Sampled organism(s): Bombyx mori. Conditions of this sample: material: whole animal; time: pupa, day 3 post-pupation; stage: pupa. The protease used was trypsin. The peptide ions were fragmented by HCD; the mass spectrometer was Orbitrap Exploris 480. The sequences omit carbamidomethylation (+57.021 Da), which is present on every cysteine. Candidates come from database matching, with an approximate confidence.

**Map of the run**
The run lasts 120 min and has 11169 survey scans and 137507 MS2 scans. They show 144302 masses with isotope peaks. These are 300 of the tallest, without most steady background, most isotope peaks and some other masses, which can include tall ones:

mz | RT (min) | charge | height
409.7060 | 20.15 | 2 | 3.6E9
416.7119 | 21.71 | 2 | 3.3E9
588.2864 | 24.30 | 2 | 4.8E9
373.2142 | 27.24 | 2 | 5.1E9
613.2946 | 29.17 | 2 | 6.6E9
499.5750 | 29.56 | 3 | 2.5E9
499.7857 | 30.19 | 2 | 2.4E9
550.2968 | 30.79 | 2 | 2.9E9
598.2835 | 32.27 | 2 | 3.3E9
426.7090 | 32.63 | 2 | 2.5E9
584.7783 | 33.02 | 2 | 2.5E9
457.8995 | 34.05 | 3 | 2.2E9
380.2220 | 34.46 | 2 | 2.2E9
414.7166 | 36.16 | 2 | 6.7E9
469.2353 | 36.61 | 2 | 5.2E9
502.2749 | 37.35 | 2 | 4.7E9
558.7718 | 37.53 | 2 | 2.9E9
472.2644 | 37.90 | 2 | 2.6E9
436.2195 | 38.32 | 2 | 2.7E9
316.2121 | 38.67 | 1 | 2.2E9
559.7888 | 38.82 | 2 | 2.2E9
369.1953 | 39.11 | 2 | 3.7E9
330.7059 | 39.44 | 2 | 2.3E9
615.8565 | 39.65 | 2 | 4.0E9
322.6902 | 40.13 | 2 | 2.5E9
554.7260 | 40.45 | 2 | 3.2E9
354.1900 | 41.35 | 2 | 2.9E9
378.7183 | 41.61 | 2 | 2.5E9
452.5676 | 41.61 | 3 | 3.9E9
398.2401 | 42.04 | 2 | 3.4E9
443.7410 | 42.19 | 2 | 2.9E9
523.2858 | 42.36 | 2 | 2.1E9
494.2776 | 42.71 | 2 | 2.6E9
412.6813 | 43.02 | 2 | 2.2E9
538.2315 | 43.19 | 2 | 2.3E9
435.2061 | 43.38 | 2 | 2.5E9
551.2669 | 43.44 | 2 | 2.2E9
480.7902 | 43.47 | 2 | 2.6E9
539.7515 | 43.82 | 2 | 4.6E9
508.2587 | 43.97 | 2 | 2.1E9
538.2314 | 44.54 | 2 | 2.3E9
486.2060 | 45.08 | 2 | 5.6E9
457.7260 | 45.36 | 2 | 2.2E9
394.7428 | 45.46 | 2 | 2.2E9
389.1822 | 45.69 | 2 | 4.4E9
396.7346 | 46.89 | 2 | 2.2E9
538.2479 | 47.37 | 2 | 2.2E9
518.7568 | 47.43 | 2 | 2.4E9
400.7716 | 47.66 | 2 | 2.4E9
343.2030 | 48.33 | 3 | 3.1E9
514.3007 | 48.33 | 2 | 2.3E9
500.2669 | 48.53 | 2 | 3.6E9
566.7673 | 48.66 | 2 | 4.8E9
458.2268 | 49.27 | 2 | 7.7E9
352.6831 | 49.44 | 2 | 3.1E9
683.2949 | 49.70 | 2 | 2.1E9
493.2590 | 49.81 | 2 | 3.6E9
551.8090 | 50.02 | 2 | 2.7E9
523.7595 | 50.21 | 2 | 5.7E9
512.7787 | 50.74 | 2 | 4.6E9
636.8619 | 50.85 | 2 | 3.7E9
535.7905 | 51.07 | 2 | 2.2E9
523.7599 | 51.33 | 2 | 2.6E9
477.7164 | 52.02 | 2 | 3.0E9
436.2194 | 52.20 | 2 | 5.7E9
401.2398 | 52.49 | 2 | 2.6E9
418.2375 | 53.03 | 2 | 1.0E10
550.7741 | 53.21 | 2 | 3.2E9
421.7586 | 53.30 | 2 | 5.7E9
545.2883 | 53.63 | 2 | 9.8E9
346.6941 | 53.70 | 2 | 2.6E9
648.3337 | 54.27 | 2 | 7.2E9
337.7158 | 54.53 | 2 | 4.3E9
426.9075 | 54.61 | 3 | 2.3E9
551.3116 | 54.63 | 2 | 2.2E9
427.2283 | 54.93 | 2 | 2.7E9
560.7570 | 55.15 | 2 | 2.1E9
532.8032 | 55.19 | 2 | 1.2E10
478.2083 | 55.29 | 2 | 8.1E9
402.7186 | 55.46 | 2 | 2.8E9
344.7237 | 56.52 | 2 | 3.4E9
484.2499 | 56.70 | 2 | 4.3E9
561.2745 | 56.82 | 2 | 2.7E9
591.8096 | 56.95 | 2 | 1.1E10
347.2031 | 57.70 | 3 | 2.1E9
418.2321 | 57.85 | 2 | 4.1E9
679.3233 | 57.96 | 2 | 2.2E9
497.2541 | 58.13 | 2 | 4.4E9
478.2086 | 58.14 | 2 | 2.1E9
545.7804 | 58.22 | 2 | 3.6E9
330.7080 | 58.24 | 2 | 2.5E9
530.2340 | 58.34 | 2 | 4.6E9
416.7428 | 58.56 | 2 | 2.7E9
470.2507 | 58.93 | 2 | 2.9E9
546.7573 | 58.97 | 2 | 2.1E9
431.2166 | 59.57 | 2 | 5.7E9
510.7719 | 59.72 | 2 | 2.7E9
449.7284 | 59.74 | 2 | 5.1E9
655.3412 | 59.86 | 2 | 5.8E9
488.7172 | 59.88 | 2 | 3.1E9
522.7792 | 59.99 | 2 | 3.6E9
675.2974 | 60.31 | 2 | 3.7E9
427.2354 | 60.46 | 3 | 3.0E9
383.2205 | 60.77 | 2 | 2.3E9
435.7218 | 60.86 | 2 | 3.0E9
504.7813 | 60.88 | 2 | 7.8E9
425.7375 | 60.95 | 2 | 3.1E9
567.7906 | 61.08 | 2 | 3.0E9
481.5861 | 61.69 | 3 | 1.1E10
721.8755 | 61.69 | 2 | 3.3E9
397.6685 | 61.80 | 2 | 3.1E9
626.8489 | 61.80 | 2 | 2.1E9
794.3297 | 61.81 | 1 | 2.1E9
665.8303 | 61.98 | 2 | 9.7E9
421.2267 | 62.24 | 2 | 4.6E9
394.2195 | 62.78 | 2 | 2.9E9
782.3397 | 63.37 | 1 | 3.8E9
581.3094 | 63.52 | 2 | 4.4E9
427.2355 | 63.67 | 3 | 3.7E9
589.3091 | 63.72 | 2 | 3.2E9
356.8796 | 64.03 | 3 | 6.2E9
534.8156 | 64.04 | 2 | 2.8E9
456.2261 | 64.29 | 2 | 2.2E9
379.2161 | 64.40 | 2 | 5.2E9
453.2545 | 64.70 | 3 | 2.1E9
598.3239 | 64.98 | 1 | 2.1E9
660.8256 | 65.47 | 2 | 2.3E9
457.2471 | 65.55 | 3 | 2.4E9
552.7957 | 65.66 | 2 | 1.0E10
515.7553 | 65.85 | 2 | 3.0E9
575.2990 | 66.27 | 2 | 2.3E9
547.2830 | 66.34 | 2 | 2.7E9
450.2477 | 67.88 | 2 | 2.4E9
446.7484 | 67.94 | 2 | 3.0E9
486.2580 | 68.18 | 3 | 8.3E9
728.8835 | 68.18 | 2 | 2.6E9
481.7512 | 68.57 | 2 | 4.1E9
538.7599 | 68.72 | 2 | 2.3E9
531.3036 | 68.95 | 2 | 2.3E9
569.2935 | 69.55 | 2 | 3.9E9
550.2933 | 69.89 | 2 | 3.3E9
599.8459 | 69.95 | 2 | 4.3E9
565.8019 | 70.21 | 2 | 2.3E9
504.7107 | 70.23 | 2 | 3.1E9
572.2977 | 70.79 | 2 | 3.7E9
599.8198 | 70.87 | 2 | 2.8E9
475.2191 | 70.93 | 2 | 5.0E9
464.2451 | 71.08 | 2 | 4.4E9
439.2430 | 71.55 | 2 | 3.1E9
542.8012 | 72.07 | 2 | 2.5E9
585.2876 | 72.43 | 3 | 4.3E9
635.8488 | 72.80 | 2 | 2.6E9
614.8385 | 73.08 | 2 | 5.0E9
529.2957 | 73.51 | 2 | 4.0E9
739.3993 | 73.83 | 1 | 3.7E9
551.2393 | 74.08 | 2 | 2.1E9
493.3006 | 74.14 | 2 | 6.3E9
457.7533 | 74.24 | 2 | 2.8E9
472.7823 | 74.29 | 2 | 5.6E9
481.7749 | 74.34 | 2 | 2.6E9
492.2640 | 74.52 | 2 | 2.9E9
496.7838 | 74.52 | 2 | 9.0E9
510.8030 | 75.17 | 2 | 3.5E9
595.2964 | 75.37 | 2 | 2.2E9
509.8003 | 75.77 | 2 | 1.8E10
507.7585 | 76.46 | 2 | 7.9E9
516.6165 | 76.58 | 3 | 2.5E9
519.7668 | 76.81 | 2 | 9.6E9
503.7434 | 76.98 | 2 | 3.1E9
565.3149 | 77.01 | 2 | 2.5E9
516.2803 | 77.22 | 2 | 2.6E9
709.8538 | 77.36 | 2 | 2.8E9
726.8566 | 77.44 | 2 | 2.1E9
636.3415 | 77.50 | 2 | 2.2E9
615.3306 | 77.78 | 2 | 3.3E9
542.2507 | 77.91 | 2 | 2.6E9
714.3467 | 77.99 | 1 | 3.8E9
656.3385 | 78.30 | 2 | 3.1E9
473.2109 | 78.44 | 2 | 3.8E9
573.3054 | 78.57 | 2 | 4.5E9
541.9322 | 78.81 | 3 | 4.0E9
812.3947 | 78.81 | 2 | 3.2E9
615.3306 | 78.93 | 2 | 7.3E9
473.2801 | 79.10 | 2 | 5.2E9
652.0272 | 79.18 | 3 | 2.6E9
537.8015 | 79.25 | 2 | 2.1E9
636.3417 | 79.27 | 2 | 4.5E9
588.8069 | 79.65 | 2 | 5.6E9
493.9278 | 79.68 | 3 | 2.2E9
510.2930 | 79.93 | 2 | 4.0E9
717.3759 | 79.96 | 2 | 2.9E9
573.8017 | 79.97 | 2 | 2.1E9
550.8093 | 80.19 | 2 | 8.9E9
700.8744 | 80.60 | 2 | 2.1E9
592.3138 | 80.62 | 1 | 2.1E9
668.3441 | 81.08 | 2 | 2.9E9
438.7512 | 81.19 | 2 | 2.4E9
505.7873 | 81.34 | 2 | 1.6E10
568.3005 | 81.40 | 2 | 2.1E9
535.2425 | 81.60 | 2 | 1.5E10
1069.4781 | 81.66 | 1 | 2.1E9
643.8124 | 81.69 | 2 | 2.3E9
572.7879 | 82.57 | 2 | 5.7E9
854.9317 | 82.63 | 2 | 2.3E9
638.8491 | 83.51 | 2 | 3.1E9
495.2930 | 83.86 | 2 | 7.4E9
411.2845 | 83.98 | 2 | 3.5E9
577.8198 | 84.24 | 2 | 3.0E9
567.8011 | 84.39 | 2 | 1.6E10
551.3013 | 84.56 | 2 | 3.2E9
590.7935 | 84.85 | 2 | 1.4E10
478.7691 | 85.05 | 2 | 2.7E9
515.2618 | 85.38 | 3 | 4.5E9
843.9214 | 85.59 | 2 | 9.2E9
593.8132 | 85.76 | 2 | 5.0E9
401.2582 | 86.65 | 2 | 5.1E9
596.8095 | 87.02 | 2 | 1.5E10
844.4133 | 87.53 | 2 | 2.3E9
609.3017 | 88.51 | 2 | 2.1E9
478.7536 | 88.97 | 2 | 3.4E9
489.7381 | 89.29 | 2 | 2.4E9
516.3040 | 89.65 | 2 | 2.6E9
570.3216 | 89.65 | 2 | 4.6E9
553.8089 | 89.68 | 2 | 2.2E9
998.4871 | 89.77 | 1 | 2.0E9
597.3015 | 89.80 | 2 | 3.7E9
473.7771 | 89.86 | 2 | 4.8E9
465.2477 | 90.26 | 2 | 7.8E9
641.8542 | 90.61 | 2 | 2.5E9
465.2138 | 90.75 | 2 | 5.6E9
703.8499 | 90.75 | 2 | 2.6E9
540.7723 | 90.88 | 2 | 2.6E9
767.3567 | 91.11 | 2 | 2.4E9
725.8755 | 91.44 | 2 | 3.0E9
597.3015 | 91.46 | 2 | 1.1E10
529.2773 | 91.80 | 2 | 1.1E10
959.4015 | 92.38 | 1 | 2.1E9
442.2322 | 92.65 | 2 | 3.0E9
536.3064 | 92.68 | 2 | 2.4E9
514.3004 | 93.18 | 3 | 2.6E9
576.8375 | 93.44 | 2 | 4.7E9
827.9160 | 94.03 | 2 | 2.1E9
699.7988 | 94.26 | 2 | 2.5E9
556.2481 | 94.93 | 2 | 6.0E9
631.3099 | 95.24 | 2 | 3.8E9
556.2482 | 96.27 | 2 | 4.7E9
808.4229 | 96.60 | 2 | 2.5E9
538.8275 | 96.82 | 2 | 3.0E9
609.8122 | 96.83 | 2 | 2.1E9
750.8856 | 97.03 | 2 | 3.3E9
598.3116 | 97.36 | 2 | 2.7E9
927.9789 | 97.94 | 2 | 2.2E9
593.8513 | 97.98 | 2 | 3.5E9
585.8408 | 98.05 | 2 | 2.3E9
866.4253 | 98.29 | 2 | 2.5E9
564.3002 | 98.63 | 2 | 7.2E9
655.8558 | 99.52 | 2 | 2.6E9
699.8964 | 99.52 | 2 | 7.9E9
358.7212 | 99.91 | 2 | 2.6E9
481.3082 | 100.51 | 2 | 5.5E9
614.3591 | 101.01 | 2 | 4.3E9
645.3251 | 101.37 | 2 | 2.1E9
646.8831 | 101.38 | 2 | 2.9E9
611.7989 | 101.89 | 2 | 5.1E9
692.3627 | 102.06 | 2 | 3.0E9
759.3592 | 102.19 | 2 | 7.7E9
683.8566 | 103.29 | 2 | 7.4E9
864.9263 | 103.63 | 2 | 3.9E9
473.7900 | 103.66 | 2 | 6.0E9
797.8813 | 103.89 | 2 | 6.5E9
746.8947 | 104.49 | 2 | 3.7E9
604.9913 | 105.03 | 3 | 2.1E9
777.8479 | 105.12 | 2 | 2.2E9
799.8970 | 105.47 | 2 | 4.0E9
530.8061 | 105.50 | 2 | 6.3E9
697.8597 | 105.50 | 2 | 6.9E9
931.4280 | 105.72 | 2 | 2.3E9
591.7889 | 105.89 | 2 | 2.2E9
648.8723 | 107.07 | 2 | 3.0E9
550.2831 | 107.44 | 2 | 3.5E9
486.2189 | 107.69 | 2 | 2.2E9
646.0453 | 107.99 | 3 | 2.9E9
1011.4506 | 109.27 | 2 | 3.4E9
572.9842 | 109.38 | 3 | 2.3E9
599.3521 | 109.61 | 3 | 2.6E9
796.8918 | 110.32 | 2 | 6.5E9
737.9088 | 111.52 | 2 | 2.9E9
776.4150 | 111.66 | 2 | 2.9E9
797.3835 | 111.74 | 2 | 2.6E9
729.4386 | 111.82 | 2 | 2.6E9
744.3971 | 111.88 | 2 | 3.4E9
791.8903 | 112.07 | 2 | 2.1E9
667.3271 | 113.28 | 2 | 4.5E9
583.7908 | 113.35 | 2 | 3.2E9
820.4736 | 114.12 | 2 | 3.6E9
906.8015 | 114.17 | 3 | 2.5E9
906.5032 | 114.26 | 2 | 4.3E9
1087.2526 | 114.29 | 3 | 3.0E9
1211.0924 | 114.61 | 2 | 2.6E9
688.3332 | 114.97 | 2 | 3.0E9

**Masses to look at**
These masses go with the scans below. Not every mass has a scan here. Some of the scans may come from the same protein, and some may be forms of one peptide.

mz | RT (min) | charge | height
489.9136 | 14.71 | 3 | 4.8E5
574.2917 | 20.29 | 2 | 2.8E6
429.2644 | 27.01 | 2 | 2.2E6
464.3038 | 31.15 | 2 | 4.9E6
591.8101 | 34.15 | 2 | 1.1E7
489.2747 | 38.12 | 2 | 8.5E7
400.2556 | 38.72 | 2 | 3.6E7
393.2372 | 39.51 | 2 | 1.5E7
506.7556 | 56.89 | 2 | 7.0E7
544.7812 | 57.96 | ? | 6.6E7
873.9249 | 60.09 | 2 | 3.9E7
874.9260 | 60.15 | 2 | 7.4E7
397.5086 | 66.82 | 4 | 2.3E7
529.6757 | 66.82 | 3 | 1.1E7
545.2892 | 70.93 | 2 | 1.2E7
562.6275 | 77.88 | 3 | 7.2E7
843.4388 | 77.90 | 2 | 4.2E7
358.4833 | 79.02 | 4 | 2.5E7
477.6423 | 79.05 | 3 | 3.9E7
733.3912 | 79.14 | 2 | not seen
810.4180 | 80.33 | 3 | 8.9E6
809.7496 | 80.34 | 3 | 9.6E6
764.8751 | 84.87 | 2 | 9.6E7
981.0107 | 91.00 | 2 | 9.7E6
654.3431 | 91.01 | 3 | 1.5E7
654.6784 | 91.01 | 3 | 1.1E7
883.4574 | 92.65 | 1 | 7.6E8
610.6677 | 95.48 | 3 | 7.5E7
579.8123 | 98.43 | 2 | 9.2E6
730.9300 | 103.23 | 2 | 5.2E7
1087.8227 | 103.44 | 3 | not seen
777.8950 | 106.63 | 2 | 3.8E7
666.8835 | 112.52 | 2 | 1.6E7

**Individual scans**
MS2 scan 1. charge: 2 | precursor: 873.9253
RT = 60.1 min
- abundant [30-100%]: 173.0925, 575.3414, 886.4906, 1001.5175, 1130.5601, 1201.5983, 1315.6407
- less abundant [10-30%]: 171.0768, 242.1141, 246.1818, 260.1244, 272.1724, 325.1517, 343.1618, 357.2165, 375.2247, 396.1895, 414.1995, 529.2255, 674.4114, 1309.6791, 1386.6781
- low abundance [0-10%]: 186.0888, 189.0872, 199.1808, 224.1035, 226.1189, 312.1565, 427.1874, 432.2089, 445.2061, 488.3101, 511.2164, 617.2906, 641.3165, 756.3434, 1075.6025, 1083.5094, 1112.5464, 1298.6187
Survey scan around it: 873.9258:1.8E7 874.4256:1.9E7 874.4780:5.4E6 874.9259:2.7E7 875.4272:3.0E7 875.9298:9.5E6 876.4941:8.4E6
Interpreted peaks:
m/z 246.1818: y(2)
m/z 375.2247: y(3)
m/z 488.3101: y(4)
m/z 575.3414: y(5)
m/z 674.4114: y(6)
m/z 886.4906: y(8)
m/z 1001.5175: y(9)
m/z 1130.5601: y(10)
m/z 1201.5983: y(11)
m/z 1315.6407: y(12)
m/z 1386.6781: y(13)
m/z 173.0925: b(2)
m/z 260.1244: b(3)
m/z 432.2089: b(5)
m/z 617.2906: b(7)
m/z 357.2165: y(3)-H2O
m/z 1112.5464: y(10)-H2O
m/z 1298.6187: y(12)-NH3
m/z 242.1141: b(3)-H2O
m/z 343.1618: b(4)-H2O
m/z 414.1995: b(5)-H2O
m/z 529.2255: b(6)-NH3
m/z 171.0768: int ST-H2O
m/z 186.0888: int AN
m/z 189.0872: int ST
m/z 312.1565: int PDV
m/z 641.3165: int PDVSIE
Best hit: TASTANAEDPDVSIEVK, confident, 99%

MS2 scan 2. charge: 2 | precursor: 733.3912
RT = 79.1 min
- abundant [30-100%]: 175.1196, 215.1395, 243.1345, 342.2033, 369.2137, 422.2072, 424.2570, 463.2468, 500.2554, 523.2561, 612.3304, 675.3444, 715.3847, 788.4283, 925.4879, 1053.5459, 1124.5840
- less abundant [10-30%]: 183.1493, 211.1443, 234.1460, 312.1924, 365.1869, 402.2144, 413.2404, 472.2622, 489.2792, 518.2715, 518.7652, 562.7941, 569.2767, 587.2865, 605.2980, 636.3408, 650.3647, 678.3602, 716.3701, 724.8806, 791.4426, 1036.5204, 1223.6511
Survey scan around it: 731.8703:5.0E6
Interpreted peaks: none
Best hit: unassigned

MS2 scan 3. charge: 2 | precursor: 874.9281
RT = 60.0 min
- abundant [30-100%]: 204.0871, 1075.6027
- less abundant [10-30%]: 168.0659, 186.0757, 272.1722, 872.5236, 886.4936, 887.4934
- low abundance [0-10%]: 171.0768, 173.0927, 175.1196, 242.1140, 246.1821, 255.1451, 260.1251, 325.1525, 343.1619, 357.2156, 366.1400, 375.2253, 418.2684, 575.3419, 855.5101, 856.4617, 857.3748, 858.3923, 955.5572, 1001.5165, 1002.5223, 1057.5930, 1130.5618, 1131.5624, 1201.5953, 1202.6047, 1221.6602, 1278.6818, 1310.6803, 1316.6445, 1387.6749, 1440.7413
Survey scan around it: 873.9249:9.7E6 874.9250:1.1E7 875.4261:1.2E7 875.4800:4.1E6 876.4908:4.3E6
Interpreted peaks:
m/z 246.1821: y(2)
m/z 375.2253: y(3)
m/z 575.3419: y(5)
m/z 886.4936: y(8)
m/z 1001.5165: y(9)
m/z 1130.5618: y(10)
m/z 1201.5953: y(11)
m/z 173.0927: b(2)
m/z 260.1251: b(3)
m/z 357.2156: y(3)-H2O
m/z 242.1140: b(3)-H2O
m/z 343.1619: b(4)-H2O
m/z 887.4934: y(8)+i
m/z 1002.5223: y(9)+i
m/z 1131.5624: y(10)+i
m/z 1202.6047: y(11)+i
Best hit: TASTANAEDPDVSIEVK selected as M+2, likely, 75%; alternatively TASTAN[+0.9840]AEDPDVSIEVK selected as M+1, unlikely, 10%

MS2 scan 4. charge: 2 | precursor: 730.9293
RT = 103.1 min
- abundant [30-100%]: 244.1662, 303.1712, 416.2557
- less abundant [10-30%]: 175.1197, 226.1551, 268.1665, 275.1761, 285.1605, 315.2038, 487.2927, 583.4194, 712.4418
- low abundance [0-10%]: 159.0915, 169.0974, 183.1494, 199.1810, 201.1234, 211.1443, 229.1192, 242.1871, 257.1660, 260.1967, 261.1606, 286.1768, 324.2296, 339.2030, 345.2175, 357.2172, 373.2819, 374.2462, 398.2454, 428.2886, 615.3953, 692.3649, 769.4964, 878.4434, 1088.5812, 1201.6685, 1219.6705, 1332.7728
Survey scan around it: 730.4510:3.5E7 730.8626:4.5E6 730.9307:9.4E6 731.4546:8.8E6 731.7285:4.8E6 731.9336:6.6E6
Interpreted peaks:
m/z 260.1967: y(2)
m/z 373.2819: y(3)
m/z 583.4194: y(5)
m/z 769.4964: y(6)
m/z 1219.6705: y(10)
m/z 1332.7728: y(11)
m/z 242.1871: b(2)
m/z 357.2172: b(3)
m/z 692.3649: b(6)
m/z 878.4434: b(7)
m/z 1088.5812: b(9)
m/z 1201.6685: b(10)
m/z 339.2030: b(3)-H2O
m/z 159.0915: W immonium
Best hit: KLDTAYWPLLLK, probable, 90%

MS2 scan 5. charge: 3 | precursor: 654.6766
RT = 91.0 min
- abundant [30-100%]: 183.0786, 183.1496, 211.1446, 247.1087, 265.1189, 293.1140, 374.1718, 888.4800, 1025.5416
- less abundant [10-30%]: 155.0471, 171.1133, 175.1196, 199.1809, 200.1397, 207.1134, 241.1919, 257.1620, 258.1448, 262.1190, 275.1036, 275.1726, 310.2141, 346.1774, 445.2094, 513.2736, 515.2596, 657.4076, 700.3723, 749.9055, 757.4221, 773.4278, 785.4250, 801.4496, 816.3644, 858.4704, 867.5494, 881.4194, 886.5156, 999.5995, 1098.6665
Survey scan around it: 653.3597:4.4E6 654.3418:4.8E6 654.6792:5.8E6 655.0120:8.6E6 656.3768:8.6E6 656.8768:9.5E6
Interpreted peaks:
m/z 275.1726: y(2)
m/z 801.4496: y(7)
m/z 888.4800: y(8)
m/z 1025.5416: y(9)
m/z 513.2736: y(9)²⁺
m/z 700.3723: y(12)²⁺
m/z 749.9055: y(13)²⁺
m/z 785.4250: y(14)²⁺
m/z 293.1140: b(2)
m/z 257.1620: y(2)-H2O
m/z 258.1448: y(2)-NH3
m/z 275.1036: b(2)-H2O
m/z 374.1718: b(3)-H2O
m/z 445.2094: b(4)-H2O
m/z 265.1189: a(2)
m/z 171.1133: int VA
m/z 262.1190: int FN
Best hit: EYVAVFNLHSAVENIQK selected as M+1, confident, 99%

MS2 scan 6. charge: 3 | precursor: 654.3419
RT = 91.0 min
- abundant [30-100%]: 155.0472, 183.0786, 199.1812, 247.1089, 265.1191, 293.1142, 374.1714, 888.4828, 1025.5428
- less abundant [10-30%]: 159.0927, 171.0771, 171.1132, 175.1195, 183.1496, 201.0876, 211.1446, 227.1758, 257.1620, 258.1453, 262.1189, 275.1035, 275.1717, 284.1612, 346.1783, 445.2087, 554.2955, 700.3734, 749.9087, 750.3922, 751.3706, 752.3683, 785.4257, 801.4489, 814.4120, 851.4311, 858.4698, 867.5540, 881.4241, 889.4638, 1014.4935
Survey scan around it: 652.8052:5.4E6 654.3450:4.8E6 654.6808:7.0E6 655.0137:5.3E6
Interpreted peaks:
m/z 275.1717: y(2)
m/z 801.4489: y(7)
m/z 888.4828: y(8)
m/z 1025.5428: y(9)
m/z 700.3734: y(12)²⁺
m/z 749.9087: y(13)²⁺
m/z 785.4257: y(14)²⁺
m/z 293.1142: b(2)
m/z 257.1620: y(2)-H2O
m/z 258.1453: y(2)-NH3
m/z 275.1035: b(2)-H2O
m/z 374.1714: b(3)-H2O
m/z 445.2087: b(4)-H2O
m/z 265.1191: a(2)
m/z 171.1132: int VA
m/z 262.1189: int FN
Best hit: EYVAVFNLHSAVENIQK, confident, 99%

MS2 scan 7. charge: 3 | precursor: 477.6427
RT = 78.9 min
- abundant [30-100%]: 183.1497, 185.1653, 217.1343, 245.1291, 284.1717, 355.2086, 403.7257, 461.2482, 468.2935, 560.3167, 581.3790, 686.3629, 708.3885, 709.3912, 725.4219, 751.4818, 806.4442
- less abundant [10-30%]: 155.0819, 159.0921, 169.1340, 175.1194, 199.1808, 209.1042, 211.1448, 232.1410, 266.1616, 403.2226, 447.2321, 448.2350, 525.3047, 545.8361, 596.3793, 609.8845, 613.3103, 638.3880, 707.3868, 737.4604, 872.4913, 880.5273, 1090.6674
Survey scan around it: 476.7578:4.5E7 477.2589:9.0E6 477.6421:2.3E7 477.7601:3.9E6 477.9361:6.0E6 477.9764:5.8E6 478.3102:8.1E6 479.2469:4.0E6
Interpreted peaks:
m/z 284.1717: y(2)
m/z 355.2086: y(3)
m/z 468.2935: y(4)
m/z 581.3790: y(5)
m/z 751.4818: y(7)
m/z 880.5273: y(8)
m/z 1090.6674: y(10)
m/z 545.8361: y(10)²⁺
m/z 609.8845: y(11)²⁺
m/z 737.4604: b(7)
m/z 266.1616: y(2)-H2O
m/z 211.1448: b(4)-NH3²⁺
m/z 185.1653: a(2)
Best hit: VIKPLEGLLIAHK, confident, 99%

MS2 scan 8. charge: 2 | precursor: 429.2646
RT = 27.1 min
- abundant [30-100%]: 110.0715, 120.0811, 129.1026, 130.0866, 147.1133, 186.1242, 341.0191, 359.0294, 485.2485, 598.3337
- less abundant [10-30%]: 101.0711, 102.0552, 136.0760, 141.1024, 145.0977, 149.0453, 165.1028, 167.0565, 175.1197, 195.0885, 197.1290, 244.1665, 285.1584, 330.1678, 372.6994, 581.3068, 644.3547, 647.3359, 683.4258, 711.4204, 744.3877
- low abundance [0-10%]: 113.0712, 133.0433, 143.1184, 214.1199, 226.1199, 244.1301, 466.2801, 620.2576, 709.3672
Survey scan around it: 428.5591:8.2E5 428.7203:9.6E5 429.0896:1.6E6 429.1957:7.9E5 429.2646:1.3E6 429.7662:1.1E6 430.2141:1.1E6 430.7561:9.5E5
Interpreted peaks: none
Best hit: unassigned

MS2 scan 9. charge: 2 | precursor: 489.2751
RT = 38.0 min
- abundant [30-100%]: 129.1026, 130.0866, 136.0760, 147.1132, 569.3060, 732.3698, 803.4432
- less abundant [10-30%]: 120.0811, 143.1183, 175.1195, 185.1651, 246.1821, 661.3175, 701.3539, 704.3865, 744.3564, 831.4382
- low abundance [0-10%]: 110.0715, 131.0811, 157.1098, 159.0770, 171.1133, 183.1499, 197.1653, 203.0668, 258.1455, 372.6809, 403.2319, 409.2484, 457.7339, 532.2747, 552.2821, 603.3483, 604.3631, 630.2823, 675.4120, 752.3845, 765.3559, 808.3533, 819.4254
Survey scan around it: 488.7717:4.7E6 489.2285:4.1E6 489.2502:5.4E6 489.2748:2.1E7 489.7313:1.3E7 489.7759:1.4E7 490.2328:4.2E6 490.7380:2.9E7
Interpreted peaks:
m/z 147.1132: y(1)
m/z 246.1821: y(2)
m/z 409.2484: y(3)
m/z 569.3060: b(5)
m/z 732.3698: b(6)
m/z 831.4382: b(7)
m/z 129.1026: y(1)-H2O
m/z 130.0866: y(1)-NH3
m/z 552.2821: b(5)-NH3
m/z 803.4432: a(7)
m/z 203.0668: int SD
m/z 136.0760: Y immonium
Best hit: RPISDYVK, probable, 90%

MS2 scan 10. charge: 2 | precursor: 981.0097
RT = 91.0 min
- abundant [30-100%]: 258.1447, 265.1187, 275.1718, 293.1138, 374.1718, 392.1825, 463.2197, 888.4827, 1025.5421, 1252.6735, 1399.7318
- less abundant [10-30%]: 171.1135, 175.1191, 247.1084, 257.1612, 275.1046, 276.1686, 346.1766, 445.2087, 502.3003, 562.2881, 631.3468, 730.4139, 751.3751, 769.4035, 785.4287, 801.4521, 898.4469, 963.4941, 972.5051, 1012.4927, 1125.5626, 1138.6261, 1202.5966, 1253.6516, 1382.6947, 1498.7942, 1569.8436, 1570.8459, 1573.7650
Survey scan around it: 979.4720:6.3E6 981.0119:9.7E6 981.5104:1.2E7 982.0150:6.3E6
The same neutral mass as scan 6, at another charge and at about the same time. Recurring here: scan 6's b(2), y(2), y(7), y(8), y(9) and y(14)²⁺.
Interpreted peaks:
m/z 275.1718: y(2)
m/z 502.3003: y(4)
m/z 631.3468: y(5)
m/z 730.4139: y(6)
m/z 801.4521: y(7)
m/z 888.4827: y(8)
m/z 1025.5421: y(9)
m/z 1138.6261: y(10)
m/z 1252.6735: y(11)
m/z 1399.7318: y(12)
m/z 1498.7942: y(13)
m/z 1569.8436: y(14)
m/z 785.4287: y(14)²⁺
m/z 293.1138: b(2)
m/z 392.1825: b(3)
m/z 463.2197: b(4)
m/z 562.2881: b(5)
m/z 1573.7650: b(14)
m/z 257.1612: y(2)-H2O
m/z 258.1447: y(2)-NH3
m/z 1382.6947: y(12)-NH3
m/z 275.1046: b(2)-H2O
m/z 374.1718: b(3)-H2O
m/z 445.2087: b(4)-H2O
m/z 265.1187: a(2)
m/z 972.5051: p-NH3²⁺
m/z 171.1135: int VA
m/z 1570.8459: y(14)+i
Best hit: EYVAVFNLHSAVENIQK, confident, 99%

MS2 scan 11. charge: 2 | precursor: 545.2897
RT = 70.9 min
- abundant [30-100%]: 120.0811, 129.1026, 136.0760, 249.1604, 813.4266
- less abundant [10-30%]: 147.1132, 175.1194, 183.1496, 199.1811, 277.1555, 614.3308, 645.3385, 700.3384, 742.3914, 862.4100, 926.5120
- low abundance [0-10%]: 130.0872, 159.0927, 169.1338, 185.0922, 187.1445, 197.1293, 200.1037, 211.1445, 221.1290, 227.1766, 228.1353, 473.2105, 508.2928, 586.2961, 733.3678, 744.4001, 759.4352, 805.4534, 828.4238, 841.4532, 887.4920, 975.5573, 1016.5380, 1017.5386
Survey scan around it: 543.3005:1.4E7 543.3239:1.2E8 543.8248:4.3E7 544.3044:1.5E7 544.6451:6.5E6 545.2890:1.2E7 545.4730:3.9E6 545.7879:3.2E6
Interpreted peaks:
m/z 175.1194: y(1)
m/z 614.3308: y(4)
m/z 742.3914: y(5)
m/z 813.4266: y(6)
m/z 926.5120: y(7)
m/z 277.1555: b(2)
m/z 249.1604: a(2)
m/z 200.1037: int AQ
m/z 136.0760: Y immonium
Best hit: YLAQYYLR, confident, 99%

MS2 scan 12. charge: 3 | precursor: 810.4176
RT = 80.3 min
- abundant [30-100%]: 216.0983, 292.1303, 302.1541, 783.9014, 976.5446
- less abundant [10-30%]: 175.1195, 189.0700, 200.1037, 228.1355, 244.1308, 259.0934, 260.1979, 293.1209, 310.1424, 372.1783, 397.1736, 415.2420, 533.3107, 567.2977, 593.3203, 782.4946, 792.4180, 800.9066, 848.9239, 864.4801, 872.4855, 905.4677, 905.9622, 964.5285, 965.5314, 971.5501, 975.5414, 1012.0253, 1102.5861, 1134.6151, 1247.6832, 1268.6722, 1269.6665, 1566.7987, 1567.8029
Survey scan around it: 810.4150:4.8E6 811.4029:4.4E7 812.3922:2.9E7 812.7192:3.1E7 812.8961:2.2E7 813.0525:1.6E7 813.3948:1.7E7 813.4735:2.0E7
Interpreted peaks:
m/z 260.1979: y(2)
m/z 533.3107: y(4)
m/z 1268.6722: y(11)
m/z 1566.7987: y(14)
m/z 783.9014: y(14)²⁺
m/z 905.4677: y(16)²⁺
m/z 1012.0253: y(18)²⁺
m/z 292.1303: b(3)
m/z 905.9622: y(16)²⁺+i
m/z 1269.6665: y(11)+i
m/z 1567.8029: y(14)+i
Best hit: SGFINVDKPSNPSSHEVVSWIK selected as M+2, probable, 90%

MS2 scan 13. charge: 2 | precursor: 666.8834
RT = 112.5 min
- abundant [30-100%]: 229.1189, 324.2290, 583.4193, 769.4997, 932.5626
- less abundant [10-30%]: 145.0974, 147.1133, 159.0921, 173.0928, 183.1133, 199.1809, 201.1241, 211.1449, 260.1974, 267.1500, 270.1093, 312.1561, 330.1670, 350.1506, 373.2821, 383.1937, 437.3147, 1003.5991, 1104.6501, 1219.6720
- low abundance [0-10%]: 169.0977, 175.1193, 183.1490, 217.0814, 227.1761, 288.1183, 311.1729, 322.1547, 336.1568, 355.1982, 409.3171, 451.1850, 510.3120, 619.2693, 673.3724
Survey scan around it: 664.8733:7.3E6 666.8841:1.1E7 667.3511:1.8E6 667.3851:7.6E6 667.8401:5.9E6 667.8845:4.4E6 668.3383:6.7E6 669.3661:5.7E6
Compared with scan 4, the neutral mass is about 128.09 Da lighter. Recurring here: scan 4's y(2), y(3), y(5), y(6) and y(10). Moved by the same mass: scan 4's b(3) to 229.1189 (b(2) here).
Interpreted peaks:
m/z 147.1133: y(1)
m/z 260.1974: y(2)
m/z 373.2821: y(3)
m/z 583.4193: y(5)
m/z 769.4997: y(6)
m/z 932.5626: y(7)
m/z 1003.5991: y(8)
m/z 1104.6501: y(9)
m/z 1219.6720: y(10)
m/z 229.1189: b(2)
m/z 330.1670: b(3)
m/z 312.1561: b(3)-H2O
m/z 383.1937: b(4)-H2O
m/z 201.1241: a(2)
m/z 145.0974: int TA-CO
m/z 173.0928: int TA
m/z 183.1490: int PL-CO
m/z 199.1809: int LL-CO
m/z 211.1449: int PL
m/z 217.0814: int DT
m/z 227.1761: int LL
m/z 270.1093: int DTA-H2O
m/z 288.1183: int DTA
m/z 322.1547: int YW-CO
m/z 324.2290: int PLL
m/z 336.1568: int TAY
m/z 350.1506: int YW
m/z 437.3147: int PLLL
m/z 451.1850: int DTAY
m/z 510.3120: int WPLL
m/z 159.0921: W immonium
Best hit: LDTAYWPLLLK, confident, 99%

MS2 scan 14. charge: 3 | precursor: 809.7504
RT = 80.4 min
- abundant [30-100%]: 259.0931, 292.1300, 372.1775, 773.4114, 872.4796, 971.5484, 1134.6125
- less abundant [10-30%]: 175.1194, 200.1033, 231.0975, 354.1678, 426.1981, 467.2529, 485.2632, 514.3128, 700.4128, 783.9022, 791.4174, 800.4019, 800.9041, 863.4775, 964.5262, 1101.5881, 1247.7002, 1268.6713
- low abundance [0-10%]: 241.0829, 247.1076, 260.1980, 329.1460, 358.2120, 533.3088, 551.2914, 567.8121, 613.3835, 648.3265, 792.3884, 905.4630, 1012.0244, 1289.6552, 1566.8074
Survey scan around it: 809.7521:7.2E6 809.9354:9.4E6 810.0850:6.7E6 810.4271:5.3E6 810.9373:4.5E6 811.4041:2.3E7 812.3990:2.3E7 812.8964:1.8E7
Interpreted peaks:
m/z 260.1980: y(2)
m/z 533.3088: y(4)
m/z 1268.6713: y(11)
m/z 1566.8074: y(14)
m/z 783.9022: y(14)²⁺
m/z 905.4630: y(16)²⁺
m/z 1012.0244: y(18)²⁺
m/z 292.1300: b(3)
Best hit: SGFINVDKPSNPSSHEVVSWIK, probable, 90%

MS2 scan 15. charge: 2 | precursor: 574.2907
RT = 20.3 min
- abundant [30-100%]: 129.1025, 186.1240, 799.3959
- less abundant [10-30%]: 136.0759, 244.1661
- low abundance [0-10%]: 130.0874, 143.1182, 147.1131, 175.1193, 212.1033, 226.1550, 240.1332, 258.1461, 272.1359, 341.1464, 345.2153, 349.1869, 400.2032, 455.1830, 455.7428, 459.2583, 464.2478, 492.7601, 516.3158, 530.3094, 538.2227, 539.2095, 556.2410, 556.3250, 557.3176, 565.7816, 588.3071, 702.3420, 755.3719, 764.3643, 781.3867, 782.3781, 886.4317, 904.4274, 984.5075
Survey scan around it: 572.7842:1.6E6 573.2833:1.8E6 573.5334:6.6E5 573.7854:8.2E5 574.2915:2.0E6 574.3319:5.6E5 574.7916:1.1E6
Interpreted peaks:
m/z 147.1131: y(1)
m/z 244.1661: y(2)
m/z 345.2153: y(3)
m/z 459.2583: y(4)
m/z 588.3071: y(5)
m/z 702.3420: y(6)
m/z 799.3959: y(7)
m/z 400.2032: y(7)²⁺
m/z 464.2478: y(8)²⁺
m/z 984.5075: y(9)
m/z 492.7601: y(9)²⁺
m/z 349.1869: b(3)
m/z 904.4274: b(8)
m/z 129.1025: y(1)-H2O
m/z 130.0874: y(1)-NH3
m/z 226.1550: y(2)-H2O
m/z 781.3867: y(7)-H2O
m/z 782.3781: y(7)-NH3
m/z 455.7428: y(8)-NH3²⁺
m/z 272.1359: b(5)-NH3²⁺
m/z 565.7816: p-NH3²⁺
m/z 186.1240: int GK
m/z 212.1033: int PN
m/z 341.1464: int PNE
m/z 556.2410: int PNENT
m/z 136.0759: Y immonium
Best hit: YGKPNENTPK, confident, 99%

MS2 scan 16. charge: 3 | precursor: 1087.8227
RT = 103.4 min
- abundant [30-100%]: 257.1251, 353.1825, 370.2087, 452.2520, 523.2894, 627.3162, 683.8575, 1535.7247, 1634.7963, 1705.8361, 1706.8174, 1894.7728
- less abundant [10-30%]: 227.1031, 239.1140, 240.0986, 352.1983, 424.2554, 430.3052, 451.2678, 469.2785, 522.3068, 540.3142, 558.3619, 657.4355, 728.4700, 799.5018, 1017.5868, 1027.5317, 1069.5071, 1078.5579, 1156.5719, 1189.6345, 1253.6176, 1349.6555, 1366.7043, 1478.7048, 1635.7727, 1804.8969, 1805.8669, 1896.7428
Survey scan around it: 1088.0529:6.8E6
Interpreted peaks: none
Best hit: no confident match

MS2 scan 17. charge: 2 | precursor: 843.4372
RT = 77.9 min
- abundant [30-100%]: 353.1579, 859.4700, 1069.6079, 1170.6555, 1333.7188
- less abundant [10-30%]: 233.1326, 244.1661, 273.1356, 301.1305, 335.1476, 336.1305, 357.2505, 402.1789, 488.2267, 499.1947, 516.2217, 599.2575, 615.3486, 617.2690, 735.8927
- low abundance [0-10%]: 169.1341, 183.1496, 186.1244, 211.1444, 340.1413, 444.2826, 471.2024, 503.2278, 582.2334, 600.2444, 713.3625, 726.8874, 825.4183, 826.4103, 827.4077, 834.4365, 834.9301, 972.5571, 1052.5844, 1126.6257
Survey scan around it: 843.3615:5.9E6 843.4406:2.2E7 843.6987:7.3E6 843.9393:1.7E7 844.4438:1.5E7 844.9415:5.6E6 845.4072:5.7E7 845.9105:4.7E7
Interpreted peaks:
m/z 357.2505: y(3)
m/z 444.2826: y(4)
m/z 615.3486: y(6)
m/z 859.4700: y(8)
m/z 972.5571: y(9)
m/z 1069.6079: y(10)
m/z 1170.6555: y(11)
m/z 1333.7188: y(12)
m/z 735.8927: y(13)²⁺
m/z 353.1579: b(3)
m/z 516.2217: b(4)
m/z 617.2690: b(5)
m/z 827.4077: b(7)
m/z 1052.5844: y(10)-NH3
m/z 726.8874: y(13)-H2O²⁺
m/z 335.1476: b(3)-H2O
m/z 336.1305: b(3)-NH3
m/z 499.1947: b(4)-NH3
m/z 599.2575: b(5)-H2O
m/z 600.2444: b(5)-NH3
m/z 488.2267: a(4)
m/z 834.4365: p-H2O²⁺
m/z 834.9301: p-NH3²⁺
m/z 183.1496: int PL-CO
m/z 211.1444: int PL
m/z 273.1356: int HY-CO
m/z 301.1305: int HY
m/z 402.1789: int HYT
m/z 503.2278: int PFGNS
Best hit: TNHYTPLPFGNSPLK, confident, 99%

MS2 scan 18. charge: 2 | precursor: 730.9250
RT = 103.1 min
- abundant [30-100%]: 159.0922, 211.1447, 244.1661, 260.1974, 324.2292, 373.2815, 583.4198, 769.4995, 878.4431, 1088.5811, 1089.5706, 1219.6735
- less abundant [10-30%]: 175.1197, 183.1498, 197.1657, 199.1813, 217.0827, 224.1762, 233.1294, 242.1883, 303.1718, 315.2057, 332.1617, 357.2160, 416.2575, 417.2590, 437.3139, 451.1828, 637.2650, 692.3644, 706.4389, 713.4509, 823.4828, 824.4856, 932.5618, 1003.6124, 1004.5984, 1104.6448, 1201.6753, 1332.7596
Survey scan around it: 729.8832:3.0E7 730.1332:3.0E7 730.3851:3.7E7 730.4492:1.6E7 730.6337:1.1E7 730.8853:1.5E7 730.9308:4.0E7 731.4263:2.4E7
Same precursor as scan 4 and at about the same time. The peaks in common include that scan's b(9), b(10), y(2), y(3), y(5), y(6), y(10) and y(11).
Interpreted peaks:
m/z 260.1974: y(2)
m/z 373.2815: y(3)
m/z 583.4198: y(5)
m/z 769.4995: y(6)
m/z 932.5618: y(7)
m/z 1104.6448: y(9)
m/z 1219.6735: y(10)
m/z 1332.7596: y(11)
m/z 242.1883: b(2)
m/z 357.2160: b(3)
m/z 692.3644: b(6)
m/z 878.4431: b(7)
m/z 1088.5811: b(9)
m/z 1201.6753: b(10)
m/z 224.1762: b(2)-H2O
m/z 183.1498: int PL-CO
m/z 211.1447: int PL
m/z 217.0827: int DT
m/z 324.2292: int PLL
m/z 437.3139: int PLLL
m/z 451.1828: int DTAY
m/z 159.0922: W immonium
Best hit: KLDTAYWPLLLK, probable, 90%

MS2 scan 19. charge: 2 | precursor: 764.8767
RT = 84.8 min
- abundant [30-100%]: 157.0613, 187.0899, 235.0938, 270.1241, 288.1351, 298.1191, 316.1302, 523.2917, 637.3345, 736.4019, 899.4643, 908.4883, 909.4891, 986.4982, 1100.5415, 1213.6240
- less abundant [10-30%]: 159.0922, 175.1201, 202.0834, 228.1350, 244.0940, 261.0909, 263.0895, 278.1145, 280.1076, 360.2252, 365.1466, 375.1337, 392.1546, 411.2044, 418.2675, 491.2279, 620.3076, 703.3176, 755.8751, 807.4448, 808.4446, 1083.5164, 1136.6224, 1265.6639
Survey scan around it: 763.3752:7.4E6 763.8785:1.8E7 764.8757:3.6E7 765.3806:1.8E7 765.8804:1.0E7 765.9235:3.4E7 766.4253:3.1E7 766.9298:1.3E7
Interpreted peaks:
m/z 360.2252: y(3)
m/z 523.2917: y(4)
m/z 637.3345: y(5)
m/z 736.4019: y(6)
m/z 899.4643: y(7)
m/z 986.4982: y(8)
m/z 1100.5415: y(9)
m/z 1213.6240: y(10)
m/z 316.1302: b(2)
m/z 620.3076: y(5)-NH3
m/z 1083.5164: y(9)-NH3
m/z 298.1191: b(2)-H2O
m/z 411.2044: b(3)-H2O
m/z 288.1351: a(2)
m/z 755.8751: p-H2O²⁺
m/z 202.0834: int NS
m/z 228.1350: int LN
m/z 278.1145: int NY
m/z 365.1466: int NSY
m/z 491.2279: int VNYN
m/z 159.0922: W immonium
Best hit: EWLNSYVNYNVK, confident, 99%

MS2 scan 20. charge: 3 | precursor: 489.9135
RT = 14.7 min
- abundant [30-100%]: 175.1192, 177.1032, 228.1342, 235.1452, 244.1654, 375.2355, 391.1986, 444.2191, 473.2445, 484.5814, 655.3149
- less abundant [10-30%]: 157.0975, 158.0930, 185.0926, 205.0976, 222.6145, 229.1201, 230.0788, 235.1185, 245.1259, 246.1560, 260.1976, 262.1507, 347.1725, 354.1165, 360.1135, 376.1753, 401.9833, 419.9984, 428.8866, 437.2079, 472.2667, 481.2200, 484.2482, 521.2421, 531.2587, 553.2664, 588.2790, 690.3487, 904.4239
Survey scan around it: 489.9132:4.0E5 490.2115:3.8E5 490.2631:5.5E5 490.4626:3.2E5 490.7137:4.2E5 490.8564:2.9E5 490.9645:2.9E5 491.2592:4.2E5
Interpreted peaks: none
Best hit: no confident match

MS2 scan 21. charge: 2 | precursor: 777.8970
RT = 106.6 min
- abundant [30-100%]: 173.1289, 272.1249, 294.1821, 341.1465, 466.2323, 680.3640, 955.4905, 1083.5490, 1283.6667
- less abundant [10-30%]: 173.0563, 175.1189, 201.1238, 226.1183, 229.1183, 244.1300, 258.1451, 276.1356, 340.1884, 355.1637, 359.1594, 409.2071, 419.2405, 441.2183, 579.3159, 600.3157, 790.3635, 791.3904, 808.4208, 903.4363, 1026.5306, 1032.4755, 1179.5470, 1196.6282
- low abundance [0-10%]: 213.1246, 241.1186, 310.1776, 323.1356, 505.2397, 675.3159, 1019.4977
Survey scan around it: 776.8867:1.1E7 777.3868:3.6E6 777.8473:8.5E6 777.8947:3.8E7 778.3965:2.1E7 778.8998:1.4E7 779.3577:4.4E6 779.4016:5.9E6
Interpreted peaks:
m/z 294.1821: y(2)
m/z 409.2071: y(3)
m/z 466.2323: y(4)
m/z 579.3159: y(5)
m/z 680.3640: y(6)
m/z 808.4208: y(7)
m/z 955.4905: y(8)
m/z 1026.5306: y(9)
m/z 1083.5490: y(10)
m/z 1196.6282: y(11)
m/z 1283.6667: y(12)
m/z 173.0563: b(2)
m/z 272.1249: b(3)
m/z 359.1594: b(4)
m/z 791.3904: y(7)-NH3
m/z 341.1465: b(4)-H2O
m/z 244.1300: a(3)
m/z 173.1289: int SL-CO
m/z 201.1238: int SL
m/z 258.1451: int SLG
m/z 276.1356: int FQ
Best hit: DGVSLGAFQTIGDFK, confident, 99%
Looks chimeric with: LDM[+15.9949]FELDSFMYK, 2+, precursor 777.85. Ions: b(2) 229.1183, y(2) 310.1776, y(3) 441.2183, y(5) 675.3159, y(7) 903.4363, y(8) 1032.4755, y(9) 1179.5470

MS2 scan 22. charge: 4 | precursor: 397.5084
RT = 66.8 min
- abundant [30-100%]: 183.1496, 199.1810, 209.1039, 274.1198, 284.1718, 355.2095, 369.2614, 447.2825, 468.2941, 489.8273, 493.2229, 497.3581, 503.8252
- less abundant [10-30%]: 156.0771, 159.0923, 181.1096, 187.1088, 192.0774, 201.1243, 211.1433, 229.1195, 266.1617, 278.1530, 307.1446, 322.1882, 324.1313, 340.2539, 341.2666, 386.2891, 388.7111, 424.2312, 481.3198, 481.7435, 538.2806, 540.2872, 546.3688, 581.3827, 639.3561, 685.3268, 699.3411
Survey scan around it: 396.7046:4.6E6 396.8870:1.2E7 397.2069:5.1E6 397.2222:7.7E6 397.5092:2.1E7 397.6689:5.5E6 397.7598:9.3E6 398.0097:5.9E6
Compared with scan 7, this peptide measures about 156.10 Da heavier. The peaks in common include that scan's y(2), y(3), y(4) and y(5).
Interpreted peaks:
m/z 284.1718: y(2)
m/z 355.2095: y(3)
m/z 468.2941: y(4)
m/z 581.3827: y(5)
m/z 369.2614: b(3)
m/z 497.3581: b(4)
m/z 447.2825: b(8)²⁺
m/z 503.8252: b(9)²⁺
m/z 266.1617: y(2)-H2O
m/z 341.2666: a(3)
m/z 322.1882: int IAH
Best hit: RVIKPLEGLLIAHK, confident, 99%

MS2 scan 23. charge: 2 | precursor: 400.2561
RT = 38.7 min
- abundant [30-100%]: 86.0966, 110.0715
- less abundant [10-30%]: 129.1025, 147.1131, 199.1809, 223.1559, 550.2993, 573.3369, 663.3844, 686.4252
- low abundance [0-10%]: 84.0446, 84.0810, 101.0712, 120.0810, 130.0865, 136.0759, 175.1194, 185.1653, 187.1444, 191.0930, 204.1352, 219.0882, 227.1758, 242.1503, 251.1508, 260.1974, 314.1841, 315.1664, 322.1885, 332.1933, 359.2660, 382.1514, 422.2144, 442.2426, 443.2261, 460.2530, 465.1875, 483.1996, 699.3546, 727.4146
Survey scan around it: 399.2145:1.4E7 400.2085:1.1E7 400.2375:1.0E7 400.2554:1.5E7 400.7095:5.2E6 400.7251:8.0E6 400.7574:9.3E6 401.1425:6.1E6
Interpreted peaks:
m/z 147.1131: y(1)
m/z 204.1352: y(2)
m/z 332.1933: y(3)
m/z 460.2530: y(4)
m/z 573.3369: y(5)
m/z 686.4252: y(6)
m/z 227.1758: b(2)
m/z 129.1025: y(1)-H2O
m/z 130.0865: y(1)-NH3
m/z 314.1841: y(3)-H2O
m/z 315.1664: y(3)-NH3
m/z 442.2426: y(4)-H2O
m/z 443.2261: y(4)-NH3
m/z 199.1809: a(2)
m/z 242.1503: int IQ
m/z 84.0446: Q-NH3 immonium
m/z 84.0810: K-NH3 immonium
m/z 86.0966: L/I immonium
m/z 101.0712: Q immonium
Best hit: ILIQQGK, confident, 99%

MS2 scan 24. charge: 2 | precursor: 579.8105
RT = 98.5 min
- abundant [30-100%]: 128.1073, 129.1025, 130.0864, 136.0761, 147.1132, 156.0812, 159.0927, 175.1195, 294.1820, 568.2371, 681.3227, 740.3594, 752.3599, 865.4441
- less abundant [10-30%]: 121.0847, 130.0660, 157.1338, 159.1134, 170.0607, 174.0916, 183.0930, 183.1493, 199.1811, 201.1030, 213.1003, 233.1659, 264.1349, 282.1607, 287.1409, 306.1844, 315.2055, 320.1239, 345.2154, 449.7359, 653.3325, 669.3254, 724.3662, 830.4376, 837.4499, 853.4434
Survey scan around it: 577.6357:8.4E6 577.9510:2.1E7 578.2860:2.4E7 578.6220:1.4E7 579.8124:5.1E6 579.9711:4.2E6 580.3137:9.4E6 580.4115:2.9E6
Interpreted peaks: none
Best hit: no confident match

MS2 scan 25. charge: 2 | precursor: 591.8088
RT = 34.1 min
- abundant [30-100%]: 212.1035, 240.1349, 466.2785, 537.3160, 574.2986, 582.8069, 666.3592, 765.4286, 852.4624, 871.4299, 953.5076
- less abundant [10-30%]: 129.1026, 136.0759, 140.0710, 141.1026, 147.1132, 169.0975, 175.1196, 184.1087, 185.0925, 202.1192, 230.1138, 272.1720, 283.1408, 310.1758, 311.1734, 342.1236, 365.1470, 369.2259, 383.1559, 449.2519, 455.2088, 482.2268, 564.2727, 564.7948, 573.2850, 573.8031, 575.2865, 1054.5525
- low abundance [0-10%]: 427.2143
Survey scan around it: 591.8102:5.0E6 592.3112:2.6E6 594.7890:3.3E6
Interpreted peaks:
m/z 175.1196: y(1)
m/z 272.1720: y(2)
m/z 369.2259: y(3)
m/z 466.2785: y(4)
m/z 537.3160: y(5)
m/z 666.3592: y(6)
m/z 765.4286: y(7)
m/z 852.4624: y(8)
m/z 953.5076: y(9)
m/z 1054.5525: y(10)
m/z 230.1138: b(2)
m/z 449.2519: y(4)-NH3
m/z 212.1035: b(2)-H2O
m/z 202.1192: a(2)
m/z 582.8069: p-H2O²⁺
m/z 141.1026: int AP-CO
m/z 169.0975: int AP
Best hit: QTTSVEAPPPR, confident, 99%

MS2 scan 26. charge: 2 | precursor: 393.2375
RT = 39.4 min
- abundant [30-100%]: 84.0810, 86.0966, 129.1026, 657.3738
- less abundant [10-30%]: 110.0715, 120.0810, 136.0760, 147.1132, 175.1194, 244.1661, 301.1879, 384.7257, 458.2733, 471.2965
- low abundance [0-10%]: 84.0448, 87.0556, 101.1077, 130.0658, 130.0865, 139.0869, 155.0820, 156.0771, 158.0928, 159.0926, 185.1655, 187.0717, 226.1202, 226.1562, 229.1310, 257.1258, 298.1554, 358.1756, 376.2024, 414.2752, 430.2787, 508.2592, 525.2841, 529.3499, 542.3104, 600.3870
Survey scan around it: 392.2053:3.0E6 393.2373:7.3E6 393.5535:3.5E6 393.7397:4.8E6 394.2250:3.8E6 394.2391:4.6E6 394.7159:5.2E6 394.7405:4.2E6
Interpreted peaks:
m/z 147.1132: y(1)
m/z 244.1661: y(2)
m/z 301.1879: y(3)
m/z 414.2752: y(4)
m/z 471.2965: y(5)
m/z 657.3738: y(6)
m/z 542.3104: b(5)
m/z 129.1026: y(1)-H2O
m/z 130.0865: y(1)-NH3
m/z 226.1562: y(2)-H2O
m/z 298.1554: b(2)-NH3
m/z 525.2841: b(5)-NH3
m/z 101.1077: a(1)
m/z 384.7257: p-NH3²⁺
m/z 155.0820: int GP
m/z 84.0810: K-NH3 immonium
m/z 86.0966: L/I immonium
m/z 159.0926: W immonium
Best hit: KWGLGPK, confident, 99%

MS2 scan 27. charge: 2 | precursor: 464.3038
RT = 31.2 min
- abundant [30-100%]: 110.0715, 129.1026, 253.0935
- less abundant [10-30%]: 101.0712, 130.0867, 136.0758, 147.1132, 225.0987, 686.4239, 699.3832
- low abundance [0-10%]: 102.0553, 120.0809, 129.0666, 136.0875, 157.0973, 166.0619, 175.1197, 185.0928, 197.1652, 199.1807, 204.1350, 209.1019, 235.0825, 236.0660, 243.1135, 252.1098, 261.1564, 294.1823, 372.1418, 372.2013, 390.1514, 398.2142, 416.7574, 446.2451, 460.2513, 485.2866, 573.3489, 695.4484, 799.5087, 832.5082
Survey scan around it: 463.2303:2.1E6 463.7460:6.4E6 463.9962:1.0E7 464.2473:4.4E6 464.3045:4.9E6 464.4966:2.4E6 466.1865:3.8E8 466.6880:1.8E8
Compared with scan 23, the neutral mass is about 128.10 Da heavier. Recurring here: that scan's y(1), y(2), y(4) and y(6).
Interpreted peaks:
m/z 147.1132: y(1)
m/z 204.1350: y(2)
m/z 460.2513: y(4)
m/z 686.4239: y(6)
m/z 799.5087: y(7)
m/z 129.1026: y(1)-H2O
m/z 130.0867: y(1)-NH3
m/z 101.0712: Q immonium
Best hit: KILIQQGK, probable, 90%

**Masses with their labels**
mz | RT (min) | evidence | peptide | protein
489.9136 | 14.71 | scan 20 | unknown | -
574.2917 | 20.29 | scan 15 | YGKPNENTPK | Uncharacterized protein (A0A8R1WGY3)
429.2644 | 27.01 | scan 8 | unknown | -
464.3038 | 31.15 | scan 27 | KILIQQGK | Uncharacterized protein (A0A8R1WGY3)
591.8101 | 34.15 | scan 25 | QTTSVEAPPPR | MARVEL domain-containing protein (A0A8R1WLP2)
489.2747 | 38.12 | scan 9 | RPISDYVK | Uncharacterized protein (A0A8R1WGY3)
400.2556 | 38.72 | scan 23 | ILIQQGK | Uncharacterized protein (A0A8R1WGY3)
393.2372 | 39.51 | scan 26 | KWGLGPK | Uncharacterized protein (A0A8R1WGY3)
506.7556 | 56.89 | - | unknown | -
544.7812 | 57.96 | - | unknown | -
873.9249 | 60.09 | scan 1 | TASTANAEDPDVSIEVK | Uncharacterized protein (A0A8R1WGY3)
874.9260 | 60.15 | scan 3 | TASTANAEDPDVSIEVK selected as M+2 (uncertain) | Uncharacterized protein (A0A8R1WGY3)
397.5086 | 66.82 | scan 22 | RVIKPLEGLLIAHK | Uncharacterized protein (A0A8R1WGY3)
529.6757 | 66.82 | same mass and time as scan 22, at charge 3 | RVIKPLEGLLIAHK | Uncharacterized protein (A0A8R1WGY3)
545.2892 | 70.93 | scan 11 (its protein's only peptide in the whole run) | YLAQYYLR | Cdc23 domain-containing protein (A0A8R2GAV7) (rests on one peptide)
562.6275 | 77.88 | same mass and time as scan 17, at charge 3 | TNHYTPLPFGNSPLK | Uncharacterized protein (A0A8R1WGY3)
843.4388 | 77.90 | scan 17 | TNHYTPLPFGNSPLK | Uncharacterized protein (A0A8R1WGY3)
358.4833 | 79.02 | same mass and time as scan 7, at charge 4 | VIKPLEGLLIAHK | Uncharacterized protein (A0A8R1WGY3)
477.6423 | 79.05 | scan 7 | VIKPLEGLLIAHK | Uncharacterized protein (A0A8R1WGY3)
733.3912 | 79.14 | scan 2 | unknown | -
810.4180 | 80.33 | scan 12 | SGFINVDKPSNPSSHEVVSWIK selected as M+2 | Uncharacterized protein (A0A8R1WGY3)
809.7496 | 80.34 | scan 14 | SGFINVDKPSNPSSHEVVSWIK | Uncharacterized protein (A0A8R1WGY3)
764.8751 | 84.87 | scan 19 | EWLNSYVNYNVK | Uncharacterized protein (A0A8R1WGY3)
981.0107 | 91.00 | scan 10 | EYVAVFNLHSAVENIQK | Uncharacterized protein (A0A8R1WGY3)
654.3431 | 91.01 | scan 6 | EYVAVFNLHSAVENIQK | Uncharacterized protein (A0A8R1WGY3)
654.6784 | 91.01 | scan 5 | EYVAVFNLHSAVENIQK selected as M+1 | Uncharacterized protein (A0A8R1WGY3)
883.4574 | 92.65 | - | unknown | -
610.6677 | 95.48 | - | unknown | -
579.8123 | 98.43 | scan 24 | unknown | -
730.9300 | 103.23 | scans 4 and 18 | KLDTAYWPLLLK | Uncharacterized protein (A0A8R1WGY3)
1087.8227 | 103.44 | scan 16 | unknown | -
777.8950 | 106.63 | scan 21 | DGVSLGAFQTIGDFK | Uncharacterized protein (A0A8R1WGY3)
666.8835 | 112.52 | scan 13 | LDTAYWPLLLK | Uncharacterized protein (A0A8R1WGY3)

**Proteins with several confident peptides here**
- Scans 1, 3, 4, 5, 6, 7, 9, 10, 12, 13, 14, 15, 17, 18, 19, 21, 22, 23, 26 and 27: 15 peptides of Uncharacterized protein (101744752, A0A8R1WGY3). These scans cover residues 22-36, 45-56, 65-109, 151-167, 283-296, 378-384, 389-396, 400-421 and 438-454 of its 510 residues.